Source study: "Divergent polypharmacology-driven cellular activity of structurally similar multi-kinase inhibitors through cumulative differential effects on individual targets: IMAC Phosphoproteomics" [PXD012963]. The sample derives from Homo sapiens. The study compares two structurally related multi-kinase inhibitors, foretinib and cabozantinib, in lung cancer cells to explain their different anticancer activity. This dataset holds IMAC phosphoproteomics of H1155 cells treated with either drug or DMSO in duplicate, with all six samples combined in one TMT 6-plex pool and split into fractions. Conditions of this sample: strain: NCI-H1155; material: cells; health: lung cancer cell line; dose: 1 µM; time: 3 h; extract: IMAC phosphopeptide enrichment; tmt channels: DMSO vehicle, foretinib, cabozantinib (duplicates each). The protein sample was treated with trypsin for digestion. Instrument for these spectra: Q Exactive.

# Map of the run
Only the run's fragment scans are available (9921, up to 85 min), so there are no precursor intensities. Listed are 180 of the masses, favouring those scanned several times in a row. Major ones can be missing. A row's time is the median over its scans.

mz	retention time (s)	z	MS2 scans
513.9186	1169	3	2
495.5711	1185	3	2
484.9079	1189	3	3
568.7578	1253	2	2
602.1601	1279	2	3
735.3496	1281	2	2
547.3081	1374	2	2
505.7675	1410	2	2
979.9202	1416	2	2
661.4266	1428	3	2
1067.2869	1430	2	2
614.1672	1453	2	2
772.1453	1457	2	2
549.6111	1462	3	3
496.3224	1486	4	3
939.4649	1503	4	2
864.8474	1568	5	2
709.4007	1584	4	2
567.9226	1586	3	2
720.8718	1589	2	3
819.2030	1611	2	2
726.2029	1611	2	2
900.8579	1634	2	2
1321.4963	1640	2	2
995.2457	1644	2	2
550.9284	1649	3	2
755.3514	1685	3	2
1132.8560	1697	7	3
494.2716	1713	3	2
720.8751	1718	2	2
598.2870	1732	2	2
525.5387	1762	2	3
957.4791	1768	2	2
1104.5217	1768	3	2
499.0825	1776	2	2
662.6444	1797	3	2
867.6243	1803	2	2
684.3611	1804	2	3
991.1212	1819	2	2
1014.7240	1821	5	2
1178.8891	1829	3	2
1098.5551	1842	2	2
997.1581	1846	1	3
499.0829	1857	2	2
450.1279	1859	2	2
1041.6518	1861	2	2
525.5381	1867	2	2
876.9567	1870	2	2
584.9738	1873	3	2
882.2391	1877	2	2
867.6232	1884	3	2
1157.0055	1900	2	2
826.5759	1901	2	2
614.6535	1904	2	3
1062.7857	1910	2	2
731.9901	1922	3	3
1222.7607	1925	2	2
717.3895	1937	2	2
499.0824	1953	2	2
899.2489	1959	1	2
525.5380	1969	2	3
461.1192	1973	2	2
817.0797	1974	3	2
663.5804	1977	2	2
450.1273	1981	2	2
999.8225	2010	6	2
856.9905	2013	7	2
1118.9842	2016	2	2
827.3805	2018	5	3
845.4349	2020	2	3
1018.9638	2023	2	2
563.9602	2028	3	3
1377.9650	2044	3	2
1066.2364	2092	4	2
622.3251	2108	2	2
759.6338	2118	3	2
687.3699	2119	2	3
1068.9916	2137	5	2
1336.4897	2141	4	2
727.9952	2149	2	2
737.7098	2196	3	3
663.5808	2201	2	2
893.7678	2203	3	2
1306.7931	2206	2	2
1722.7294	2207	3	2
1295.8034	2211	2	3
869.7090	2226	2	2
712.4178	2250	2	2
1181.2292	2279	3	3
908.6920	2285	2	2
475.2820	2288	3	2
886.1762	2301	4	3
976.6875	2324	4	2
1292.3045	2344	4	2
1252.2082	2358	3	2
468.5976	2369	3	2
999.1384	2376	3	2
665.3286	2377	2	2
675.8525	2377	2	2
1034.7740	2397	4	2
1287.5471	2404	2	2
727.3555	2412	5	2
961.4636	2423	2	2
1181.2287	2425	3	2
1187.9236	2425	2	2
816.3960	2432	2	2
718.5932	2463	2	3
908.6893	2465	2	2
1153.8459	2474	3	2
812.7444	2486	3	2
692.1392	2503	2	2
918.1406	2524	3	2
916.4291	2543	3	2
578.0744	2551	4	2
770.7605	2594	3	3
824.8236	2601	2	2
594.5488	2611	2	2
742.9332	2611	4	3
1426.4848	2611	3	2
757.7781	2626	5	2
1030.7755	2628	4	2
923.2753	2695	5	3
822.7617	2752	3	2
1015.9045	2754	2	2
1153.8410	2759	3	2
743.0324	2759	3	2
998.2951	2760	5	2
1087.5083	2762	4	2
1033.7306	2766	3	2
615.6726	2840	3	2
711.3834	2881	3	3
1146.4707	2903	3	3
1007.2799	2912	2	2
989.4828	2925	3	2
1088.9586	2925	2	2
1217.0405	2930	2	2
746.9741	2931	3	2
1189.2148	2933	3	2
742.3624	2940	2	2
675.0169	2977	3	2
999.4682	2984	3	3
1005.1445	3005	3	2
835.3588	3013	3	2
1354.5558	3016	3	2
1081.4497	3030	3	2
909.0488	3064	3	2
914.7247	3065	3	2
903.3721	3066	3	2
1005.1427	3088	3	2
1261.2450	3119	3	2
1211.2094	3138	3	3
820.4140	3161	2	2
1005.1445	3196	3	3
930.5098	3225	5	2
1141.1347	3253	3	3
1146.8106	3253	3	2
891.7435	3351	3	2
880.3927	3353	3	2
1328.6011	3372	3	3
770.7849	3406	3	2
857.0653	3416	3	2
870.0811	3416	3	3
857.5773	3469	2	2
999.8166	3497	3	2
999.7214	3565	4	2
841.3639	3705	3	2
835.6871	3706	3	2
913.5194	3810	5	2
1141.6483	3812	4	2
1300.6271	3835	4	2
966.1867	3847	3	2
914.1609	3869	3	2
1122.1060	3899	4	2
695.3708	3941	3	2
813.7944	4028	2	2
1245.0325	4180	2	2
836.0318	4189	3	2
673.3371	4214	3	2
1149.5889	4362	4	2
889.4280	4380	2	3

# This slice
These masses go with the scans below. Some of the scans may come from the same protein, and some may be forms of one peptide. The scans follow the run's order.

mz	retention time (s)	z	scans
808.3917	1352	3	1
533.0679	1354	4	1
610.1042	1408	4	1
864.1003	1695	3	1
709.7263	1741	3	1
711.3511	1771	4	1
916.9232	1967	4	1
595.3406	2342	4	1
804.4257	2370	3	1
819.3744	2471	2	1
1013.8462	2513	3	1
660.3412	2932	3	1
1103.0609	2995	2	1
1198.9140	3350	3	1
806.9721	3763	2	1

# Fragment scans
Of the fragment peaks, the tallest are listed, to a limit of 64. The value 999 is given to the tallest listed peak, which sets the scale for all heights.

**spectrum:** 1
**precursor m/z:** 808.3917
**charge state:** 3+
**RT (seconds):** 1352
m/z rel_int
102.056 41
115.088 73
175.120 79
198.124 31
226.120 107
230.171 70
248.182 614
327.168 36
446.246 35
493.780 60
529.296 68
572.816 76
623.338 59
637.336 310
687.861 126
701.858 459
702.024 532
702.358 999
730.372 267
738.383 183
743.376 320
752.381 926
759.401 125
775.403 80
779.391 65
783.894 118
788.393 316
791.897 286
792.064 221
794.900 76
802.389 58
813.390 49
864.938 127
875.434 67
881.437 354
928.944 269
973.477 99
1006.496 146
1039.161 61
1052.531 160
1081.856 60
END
Ranking:
* (+229.16)-TDRVGVEASEETPQTSSSSAR | 0.85
From: Isoform 3 of GRB10-interacting GYF protein 2 (GIGYF2, Q6Y7W6-4) (or a close relative)
Identified fragments: 175.120: y1; 446.246: b2; 493.780: b7^2+; 529.296: b8^2+; 572.816: b9^2+; 637.336: b10^2+; 701.858: b11^2+; 752.381: b12^2+; 864.938: b14^2+; 743.376: b12-H2O^2+; 791.897: b13-H2O^2+; 327.168: int. TPQ; 102.056: imm. E; 230.171: tag ion

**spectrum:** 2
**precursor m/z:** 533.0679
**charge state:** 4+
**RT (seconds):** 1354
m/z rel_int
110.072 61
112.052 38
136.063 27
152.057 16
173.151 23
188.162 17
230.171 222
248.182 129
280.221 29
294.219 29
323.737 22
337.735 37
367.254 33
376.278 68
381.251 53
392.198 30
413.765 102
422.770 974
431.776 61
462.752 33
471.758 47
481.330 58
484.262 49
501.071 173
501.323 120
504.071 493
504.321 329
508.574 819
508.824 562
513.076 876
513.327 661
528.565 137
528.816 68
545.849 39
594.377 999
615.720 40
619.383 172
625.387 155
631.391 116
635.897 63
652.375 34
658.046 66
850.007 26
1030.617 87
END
Ranking:
* (+229.16)-K(+229.16)SST(+79.97)PEEVK(+229.16)K(+229.16) | 0.99
From: Cofilin-1 (CFL1, P23528)
Identified fragments: 376.278: y1; 481.330: y4^2+; 545.849: y5^2+; 594.377: y6^2+; 294.219: b1^2+; 337.735: b2^2+; 381.251: b3^2+; 471.758: b4^2+; 635.897: y7-H3PO4^2+; 422.770: b4-H3PO4^2+; 462.752: b4-H2O^2+; 508.574: prec-H3PO4^4+; 528.565: prec-H2O^4+; 528.816: prec-NH3^4+; 230.171: tag ion; 508.824: prec-H3PO4^4+ 13C

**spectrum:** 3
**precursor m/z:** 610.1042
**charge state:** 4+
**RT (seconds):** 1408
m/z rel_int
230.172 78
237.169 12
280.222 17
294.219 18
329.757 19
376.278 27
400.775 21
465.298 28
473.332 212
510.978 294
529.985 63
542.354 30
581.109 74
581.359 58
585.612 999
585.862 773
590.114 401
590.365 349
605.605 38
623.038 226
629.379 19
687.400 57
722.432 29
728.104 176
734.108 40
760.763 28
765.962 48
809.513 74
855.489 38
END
Ranking:
* (+229.16)-K(+229.16)VNEEK(+229.16)DGPIS(+79.97)PK(+229.16) | 0.99
From: PH-interacting protein (PHIP, Q8WWQ0)
Identified fragments: 376.278: y1; 473.332: y2; 237.169: y2^2+; 294.219: b1^2+; 400.775: b3^2+; 465.298: b4^2+; 765.962: b7^2+; 510.978: b7^3+; 529.985: b8^3+; 542.354: y3-H3PO4; 809.513: y6-H3PO4; 585.612: prec-H3PO4^4+; 605.605: prec-H2O^4+; 230.172: tag ion; 585.862: prec-H3PO4^4+ 13C

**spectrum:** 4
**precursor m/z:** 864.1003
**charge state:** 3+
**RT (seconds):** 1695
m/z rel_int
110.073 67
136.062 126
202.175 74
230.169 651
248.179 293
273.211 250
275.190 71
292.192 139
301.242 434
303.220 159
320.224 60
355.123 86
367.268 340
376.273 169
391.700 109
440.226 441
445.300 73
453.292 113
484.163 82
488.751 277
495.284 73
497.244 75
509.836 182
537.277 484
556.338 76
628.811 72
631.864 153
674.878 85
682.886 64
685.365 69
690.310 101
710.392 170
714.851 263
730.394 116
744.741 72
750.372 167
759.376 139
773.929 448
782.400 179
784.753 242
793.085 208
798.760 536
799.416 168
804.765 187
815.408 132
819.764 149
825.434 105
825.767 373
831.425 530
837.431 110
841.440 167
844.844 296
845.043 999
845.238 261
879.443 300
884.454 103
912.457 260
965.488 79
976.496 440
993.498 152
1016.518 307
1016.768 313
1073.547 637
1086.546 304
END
Ranking:
* (+229.16)-TRS(+79.97)EPLPPSATAPPPPGPMQPR | 0.65
* (+229.16)-T(+79.97)RSEPLPPSATAPPPPGPMQPR | 0.20
Same sequence; the site is what is uncertain.
From: Histone deacetylase 7 (HDAC7, Q8WUI4)
Identified fragments under the best match: 391.700: y7^2+; 879.443: y8; 440.226: y8^2+; 976.496: y9; 488.751: y9^2+; 1073.547: y10; 537.277: y10^2+; 993.498: b6; 497.244: b6^2+; 759.376: b12^2+; 556.338: b3-H3PO4; 628.811: b9-H2O^2+; 714.851: b11-H2O^2+; 710.392: b12-H3PO4^2+; 750.372: b12-H2O^2+; 303.220: a1; 230.169: tag ion

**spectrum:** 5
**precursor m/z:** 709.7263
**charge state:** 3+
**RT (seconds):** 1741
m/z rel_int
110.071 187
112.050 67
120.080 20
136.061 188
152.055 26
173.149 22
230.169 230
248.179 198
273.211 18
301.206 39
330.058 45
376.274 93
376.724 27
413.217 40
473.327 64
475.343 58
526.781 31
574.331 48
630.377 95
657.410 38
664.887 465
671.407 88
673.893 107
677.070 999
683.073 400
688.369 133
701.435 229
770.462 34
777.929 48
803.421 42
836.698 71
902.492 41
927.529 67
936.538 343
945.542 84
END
Ranking:
* (+229.16)-ATQC(+57.02)LVK(+229.16)S(+79.97)PEVK(+229.16) | 0.99
From: WD repeat-containing protein 62 (WDR62, O43379)
Identified fragments: 376.274: y1; 475.343: y2; 701.435: y4; 301.206: b1; 803.421: b5; 902.492: b6; 630.377: b7^2+; 770.462: y5-H3PO4; 664.887: b8-H3PO4^2+; 777.929: b10-H3PO4^2+; 273.211: a1; 677.070: prec-H3PO4^3+; 230.169: tag ion

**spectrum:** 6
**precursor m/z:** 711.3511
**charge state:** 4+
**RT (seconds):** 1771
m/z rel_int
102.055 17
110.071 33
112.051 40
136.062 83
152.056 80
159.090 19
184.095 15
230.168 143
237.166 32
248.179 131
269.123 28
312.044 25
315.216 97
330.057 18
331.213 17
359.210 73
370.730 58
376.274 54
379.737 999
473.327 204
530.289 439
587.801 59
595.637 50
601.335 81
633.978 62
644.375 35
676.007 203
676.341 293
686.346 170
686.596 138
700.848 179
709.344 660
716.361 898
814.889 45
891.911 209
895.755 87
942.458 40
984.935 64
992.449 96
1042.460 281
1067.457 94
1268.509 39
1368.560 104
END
Ranking:
* (+229.16)-RQNQQSSSDSGSSSSSEDERPK(+229.16) with an M+1 precursor | 0.60
From: Serine/arginine repetitive matrix protein 1 (SRRM1, Q8IYB3), if the peptide is right
Identified fragments: 376.274: y1; 473.327: y2; 237.166: y2^2+; 315.216: y3^2+; 379.737: y4^2+; 984.935: b17^2+; 370.730: y4-H2O^2+; 102.055: imm. E; 230.168: tag ion

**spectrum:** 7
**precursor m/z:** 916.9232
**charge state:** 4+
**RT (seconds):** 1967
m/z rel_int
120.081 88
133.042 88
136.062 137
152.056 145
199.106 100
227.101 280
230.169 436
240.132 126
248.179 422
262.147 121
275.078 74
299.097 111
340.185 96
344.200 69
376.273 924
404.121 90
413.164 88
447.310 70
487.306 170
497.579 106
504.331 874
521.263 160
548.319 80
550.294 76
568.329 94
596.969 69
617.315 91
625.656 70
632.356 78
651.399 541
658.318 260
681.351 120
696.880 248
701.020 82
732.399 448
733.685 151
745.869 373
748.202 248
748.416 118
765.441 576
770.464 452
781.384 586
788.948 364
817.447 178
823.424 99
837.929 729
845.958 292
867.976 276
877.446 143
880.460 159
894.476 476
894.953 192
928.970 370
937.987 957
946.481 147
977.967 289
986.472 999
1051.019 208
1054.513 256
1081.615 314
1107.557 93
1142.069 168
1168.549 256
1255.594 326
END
Ranking:
* (+229.16)-K(+229.16)NS(+79.97)VHEQEAINS(+79.97)DPELSNC(+57.02)ENFQK(+229.16) | 0.80
* (+229.16)-K(+229.16)NS(+79.97)VHEQEAINSDPELS(+79.97)NC(+57.02)ENFQK(+229.16) | 0.15
Same sequence; the site is what is uncertain.
From: Spindle and kinetochore-associated protein 3 (SKA3, Q8IX90)
Identified fragments under the best match: 376.273: y1; 504.331: y2; 651.399: y3; 765.441: y4; 894.476: y5; 1054.513: y6; 1168.549: y7; 1255.594: y8; 617.315: b6^2+; 681.351: b7^2+; 745.869: b8^2+; 497.579: b8^3+; 781.384: b9^2+; 521.263: b9^3+; 837.929: b10^2+; 894.953: b11^2+; 596.969: b11^3+; 487.306: y2-NH3; 748.416: y4-NH3; 877.446: y5-NH3; 568.329: b6-H3PO4^2+; 632.356: b7-H3PO4^2+; 696.880: b8-H3PO4^2+; 732.399: b9-H3PO4^2+; 788.948: b10-H3PO4^2+; 845.958: b11-H3PO4^2+; 199.106: int. PE-CO; 227.101: int. PE; 275.078: int. NC(+57.02); 340.185: int. PEL; 404.121: int. NC(+57.02)E; 120.081: imm. F; 133.042: imm. C(cam); 230.169: tag ion

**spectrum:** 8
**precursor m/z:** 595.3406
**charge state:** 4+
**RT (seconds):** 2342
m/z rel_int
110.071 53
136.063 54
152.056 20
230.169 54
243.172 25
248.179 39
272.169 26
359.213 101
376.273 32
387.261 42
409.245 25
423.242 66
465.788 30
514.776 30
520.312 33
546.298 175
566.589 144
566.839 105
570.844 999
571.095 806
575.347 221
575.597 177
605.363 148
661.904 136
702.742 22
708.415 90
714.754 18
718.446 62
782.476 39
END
Ranking:
* (+229.16)-VRYS(+79.97)QLLGLHEQLRK(+229.16) | 0.99
From: Sorting nexin-17 (SNX17, Q15036)
Identified fragments: 376.273: y1; 387.261: y4^2+; 520.312: y6^2+; 605.363: y8^2+; 661.904: y9^2+; 718.446: y10^2+; 782.476: y11^2+; 243.172: b2^2+; 359.213: b4-H3PO4^2+; 423.242: b5-H3PO4^2+; 570.844: prec-H3PO4^4+; 110.071: imm. H; 230.169: tag ion; 571.095: prec-H3PO4^4+ 13C

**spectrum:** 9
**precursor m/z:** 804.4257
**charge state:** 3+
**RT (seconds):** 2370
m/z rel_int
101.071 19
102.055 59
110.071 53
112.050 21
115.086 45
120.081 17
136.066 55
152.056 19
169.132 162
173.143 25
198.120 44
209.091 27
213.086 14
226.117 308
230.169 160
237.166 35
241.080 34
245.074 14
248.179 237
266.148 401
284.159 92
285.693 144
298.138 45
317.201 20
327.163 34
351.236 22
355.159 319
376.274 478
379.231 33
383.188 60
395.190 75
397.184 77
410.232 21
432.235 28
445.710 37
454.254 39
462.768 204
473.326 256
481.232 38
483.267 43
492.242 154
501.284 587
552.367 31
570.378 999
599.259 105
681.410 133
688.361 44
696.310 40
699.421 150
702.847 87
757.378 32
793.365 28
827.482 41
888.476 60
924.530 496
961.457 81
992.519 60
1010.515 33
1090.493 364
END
Ranking:
* (+229.16)-STT(+79.97)PPPAEPVSLPQEPPK(+229.16) with an M+1 precursor | 0.70
* (+229.16)-ST(+79.97)TPPPAEPVSLPQEPPK(+229.16) with an M+1 precursor | 0.30
Same sequence; the site is what is uncertain.
From: Ras GTPase-activating protein-binding protein 2 (G3BP2, Q9UN86)
Identified fragments under the best match: 376.274: y1; 473.326: y2; 237.166: y2^2+; 570.378: y3; 285.693: y3^2+; 699.421: y4; 827.482: y5; 924.530: y6; 462.768: y6^2+; 317.201: b1; 599.259: b3; 696.310: b4; 793.365: b5; 961.457: b7; 1090.493: b8; 552.367: y3-H2O; 681.410: y4-H2O; 454.254: y6-NH3^2+; 501.284: b3-H3PO4; 992.519: b8-H3PO4; 198.120: int. PQ-CO; 226.117: int. PQ; 266.148: int. PPA; 284.159: int. PVS; 298.138: int. PAE; 355.159: int. PQE; 395.190: int. PPAE; 492.242: int. PPPAE; 101.071: imm. Q; 102.055: imm. E; 230.169: tag ion

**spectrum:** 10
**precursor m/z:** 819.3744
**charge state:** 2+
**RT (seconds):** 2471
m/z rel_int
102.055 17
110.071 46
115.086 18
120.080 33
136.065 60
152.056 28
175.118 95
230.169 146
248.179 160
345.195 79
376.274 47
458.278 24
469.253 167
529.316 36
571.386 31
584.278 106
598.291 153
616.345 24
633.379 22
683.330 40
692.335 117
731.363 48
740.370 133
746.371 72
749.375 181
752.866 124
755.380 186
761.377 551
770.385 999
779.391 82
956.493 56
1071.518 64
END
Ranking:
* (+229.16)-DLASS(+79.97)RDDFFR | 0.90
* (+229.16)-DLAS(+79.97)SRDDFFR | 0.10
Same sequence; the site is what is uncertain.
From: Protein FAM171A2 (FAM171A2, A8MVW0)
Identified fragments under the best match: 175.118: y1; 469.253: y3; 584.278: y4; 345.195: b1; 458.278: b2; 529.316: b3; 616.345: b4; 598.291: y10-H3PO4^2+; 956.493: b7-H3PO4; 1071.518: b8-H3PO4; 683.330: b10-H3PO4^2+; 770.385: prec-H3PO4^2+; 120.080: imm. F; 230.169: tag ion

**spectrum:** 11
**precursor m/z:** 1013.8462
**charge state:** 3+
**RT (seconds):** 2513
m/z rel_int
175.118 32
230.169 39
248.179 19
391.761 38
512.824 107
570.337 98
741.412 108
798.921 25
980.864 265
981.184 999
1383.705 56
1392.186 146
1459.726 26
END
Ranking:
* (+229.16)-K(+229.16)ETES(+79.97)EAEDNLDDLEK(+229.16)HLR with an M+1 precursor | 0.60
* (+229.16)-K(+229.16)ET(+79.97)ESEAEDNLDDLEK(+229.16)HLR with an M+1 precursor | 0.30
Same sequence; the site is what is uncertain.
From: Serine/arginine repetitive matrix protein 1 (SRRM1, Q8IYB3)
Identified fragments under the best match: 175.118: y1; 391.761: y4^2+; 512.824: y6^2+; 570.337: y7^2+; 741.412: y10^2+; 798.921: y11^2+; 1459.726: b9-H3PO4; 1383.705: b18-H3PO4^2+; 230.169: tag ion

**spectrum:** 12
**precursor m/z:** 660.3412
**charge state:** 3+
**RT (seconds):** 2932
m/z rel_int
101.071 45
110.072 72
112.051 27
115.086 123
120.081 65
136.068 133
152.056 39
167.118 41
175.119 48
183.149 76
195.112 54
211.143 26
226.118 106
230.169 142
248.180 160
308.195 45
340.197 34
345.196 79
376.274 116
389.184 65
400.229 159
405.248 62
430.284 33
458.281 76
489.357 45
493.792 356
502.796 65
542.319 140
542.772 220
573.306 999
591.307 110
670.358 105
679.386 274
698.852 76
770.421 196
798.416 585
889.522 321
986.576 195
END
Ranking:
* (+229.16)-DLDPQPPPLPLS(+79.97)PQR | 0.99
From: Cadherin EGF LAG seven-pass G-type receptor 3 (CELSR3, Q9NYQ7)
Identified fragments: 175.119: y1; 400.229: y3; 389.184: y6^2+; 542.772: y9^2+; 591.307: y10^2+; 345.196: b1; 458.281: b2; 573.306: b3; 670.358: b4; 798.416: b5; 679.386: y6-H3PO4; 340.197: y6-H3PO4^2+; 889.522: y8-H3PO4; 986.576: y9-H3PO4; 493.792: y9-H3PO4^2+; 542.319: y10-H3PO4^2+; 430.284: a2; 770.421: a5; 167.118: int. PP-CO; 183.149: int. PL-CO; 195.112: int. PP; 211.143: int. PL; 226.118: int. PQ; 308.195: int. PPL; 405.248: int. PPPL; 101.071: imm. Q; 230.169: tag ion

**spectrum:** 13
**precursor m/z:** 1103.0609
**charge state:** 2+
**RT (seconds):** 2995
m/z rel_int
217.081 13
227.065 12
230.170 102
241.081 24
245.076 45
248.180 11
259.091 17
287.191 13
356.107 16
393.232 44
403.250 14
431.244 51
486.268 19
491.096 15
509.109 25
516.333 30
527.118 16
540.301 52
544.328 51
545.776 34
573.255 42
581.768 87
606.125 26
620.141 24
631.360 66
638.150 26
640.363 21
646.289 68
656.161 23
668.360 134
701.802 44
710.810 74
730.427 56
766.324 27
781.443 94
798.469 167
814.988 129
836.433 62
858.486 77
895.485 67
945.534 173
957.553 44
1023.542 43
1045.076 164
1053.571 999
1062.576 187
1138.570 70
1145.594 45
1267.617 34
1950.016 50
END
Ranking:
* (+229.16)-GGSISVQVNSIK(+229.16)FDS(+79.97)E | 0.99
From: Nucleolar and coiled-body phosphoprotein 1 (NOLC1, Q14978)
Identified fragments: 287.191: b1; 431.244: b3; 544.328: b4; 631.360: b5; 730.427: b6; 858.486: b7; 957.553: b8; 814.988: b12^2+; 217.081: y2-H3PO4; 836.433: y5-H3PO4; 403.250: a3; 516.333: a4; 230.170: tag ion

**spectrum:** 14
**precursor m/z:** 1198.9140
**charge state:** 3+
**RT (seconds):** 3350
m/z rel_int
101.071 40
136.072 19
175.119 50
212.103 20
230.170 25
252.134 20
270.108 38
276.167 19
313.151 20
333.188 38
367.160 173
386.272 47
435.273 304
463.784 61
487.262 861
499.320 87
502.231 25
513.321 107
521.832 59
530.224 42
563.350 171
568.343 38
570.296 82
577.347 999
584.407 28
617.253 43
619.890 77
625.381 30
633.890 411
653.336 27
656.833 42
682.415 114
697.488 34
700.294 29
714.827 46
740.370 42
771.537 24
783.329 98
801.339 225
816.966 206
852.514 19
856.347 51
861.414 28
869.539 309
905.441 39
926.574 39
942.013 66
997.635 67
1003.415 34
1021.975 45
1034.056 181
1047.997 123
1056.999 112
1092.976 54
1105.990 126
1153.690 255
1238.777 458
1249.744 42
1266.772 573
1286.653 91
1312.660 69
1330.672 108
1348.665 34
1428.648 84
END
Ranking:
* (+229.16)-RVVLGDGVQLPPGDYSTT(+79.97)PGGTLFSTT(+79.97)PGGTR with an M+2 precursor | 0.85
* (+229.16)-RVVLGDGVQLPPGDYST(+79.97)TPGGTLFSTT(+79.97)PGGTR with an M+2 precursor | 0.05
Same sequence; the site is what is uncertain.
From: Eukaryotic translation initiation factor 4E-binding protein 1 (EIF4EBP1, Q13541)
Identified fragments under the best match: 175.119: y1; 276.167: y2; 333.188: y3; 487.262: y5; 856.347: y8; 1003.415: y9; 1428.648: y14; 714.827: y14^2+; 386.272: b1; 584.407: b3; 697.488: b4; 869.539: b6; 435.273: b6^2+; 463.784: b7^2+; 513.321: b8^2+; 1153.690: b9; 577.347: b9^2+; 1266.772: b10; 633.890: b10^2+; 682.415: b11^2+; 816.966: b14^2+; 942.013: b16^2+; 570.296: y6-H3PO4; 905.441: y9-H3PO4; 1330.672: y14-H3PO4; 852.514: b6-NH3; 568.343: b9-H2O^2+; 1249.744: b10-NH3; 625.381: b10-NH3^2+; 1034.056: b18-H3PO4^2+; 1286.653: b23-H2O^2+; 1238.777: a10; 212.103: int. PGG; 252.134: int. PPG; 270.108: int. PGD; 313.151: int. PGGT; 367.160: int. PPGD; 530.224: int. PPGDY; 617.253: int. PPGDYS; 101.071: imm. Q; 230.170: tag ion

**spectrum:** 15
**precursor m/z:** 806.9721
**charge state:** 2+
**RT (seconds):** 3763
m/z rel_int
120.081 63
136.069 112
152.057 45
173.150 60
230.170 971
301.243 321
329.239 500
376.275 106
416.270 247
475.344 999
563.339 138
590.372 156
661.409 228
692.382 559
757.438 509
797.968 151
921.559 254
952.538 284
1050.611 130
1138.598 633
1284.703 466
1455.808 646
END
Ranking:
* (+229.16)-VSFELFADK(+229.16)V | 0.99
From: Peptidyl-prolyl cis-trans isomerase A (PPIA, P62937)
Identified fragments: 475.344: y2; 590.372: y3; 661.409: y4; 921.559: y6; 1050.611: y7; 1284.703: y9; 329.239: b1; 416.270: b2; 563.339: b3; 692.382: b4; 952.538: b6; 1138.598: b8; 301.243: a1; 797.968: prec-H2O^2+; 120.081: imm. F; 230.170: tag ion

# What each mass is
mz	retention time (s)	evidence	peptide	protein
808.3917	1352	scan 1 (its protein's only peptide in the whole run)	(+229.16)-TDRVGVEASEETPQTSSSSAR	GIGYF2 (or a close relative) (rests on one peptide)
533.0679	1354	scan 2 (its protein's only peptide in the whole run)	(+229.16)-K(+229.16)SST(+79.97)PEEVK(+229.16)K(+229.16)	CFL1 (rests on one peptide)
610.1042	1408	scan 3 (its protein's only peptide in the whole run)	(+229.16)-K(+229.16)VNEEK(+229.16)DGPIS(+79.97)PK(+229.16)	PHIP (rests on one peptide)
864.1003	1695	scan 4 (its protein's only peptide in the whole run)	(+229.16)-TRS(+79.97)EPLPPSATAPPPPGPMQPR (site uncertain)	HDAC7 (rests on one peptide)
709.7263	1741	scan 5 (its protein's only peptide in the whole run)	(+229.16)-ATQC(+57.02)LVK(+229.16)S(+79.97)PEVK(+229.16)	WDR62 (rests on one peptide)
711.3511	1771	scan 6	(+229.16)-RQNQQSSSDSGSSSSSEDERPK(+229.16) with an M+1 precursor (uncertain)	SRRM1, if the peptide is right
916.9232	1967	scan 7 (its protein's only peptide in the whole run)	(+229.16)-K(+229.16)NS(+79.97)VHEQEAINS(+79.97)DPELSNC(+57.02)ENFQK(+229.16) (site uncertain)	SKA3 (rests on one peptide)
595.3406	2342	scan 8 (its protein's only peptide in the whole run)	(+229.16)-VRYS(+79.97)QLLGLHEQLRK(+229.16)	SNX17 (rests on one peptide)
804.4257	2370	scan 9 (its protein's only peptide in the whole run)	(+229.16)-STT(+79.97)PPPAEPVSLPQEPPK(+229.16) with an M+1 precursor (site uncertain)	G3BP2 (rests on one peptide)
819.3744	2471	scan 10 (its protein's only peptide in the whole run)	(+229.16)-DLASS(+79.97)RDDFFR (site uncertain)	FAM171A2 (rests on one peptide)
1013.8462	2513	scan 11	(+229.16)-K(+229.16)ETES(+79.97)EAEDNLDDLEK(+229.16)HLR with an M+1 precursor (site uncertain)	SRRM1
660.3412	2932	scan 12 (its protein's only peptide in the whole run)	(+229.16)-DLDPQPPPLPLS(+79.97)PQR	CELSR3 (rests on one peptide)
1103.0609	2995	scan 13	(+229.16)-GGSISVQVNSIK(+229.16)FDS(+79.97)E	NOLC1
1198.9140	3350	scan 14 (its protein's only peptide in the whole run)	(+229.16)-RVVLGDGVQLPPGDYSTT(+79.97)PGGTLFSTT(+79.97)PGGTR with an M+2 precursor (site uncertain)	EIF4EBP1 (rests on one peptide)
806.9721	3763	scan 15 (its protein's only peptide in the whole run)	(+229.16)-VSFELFADK(+229.16)V	PPIA (rests on one peptide)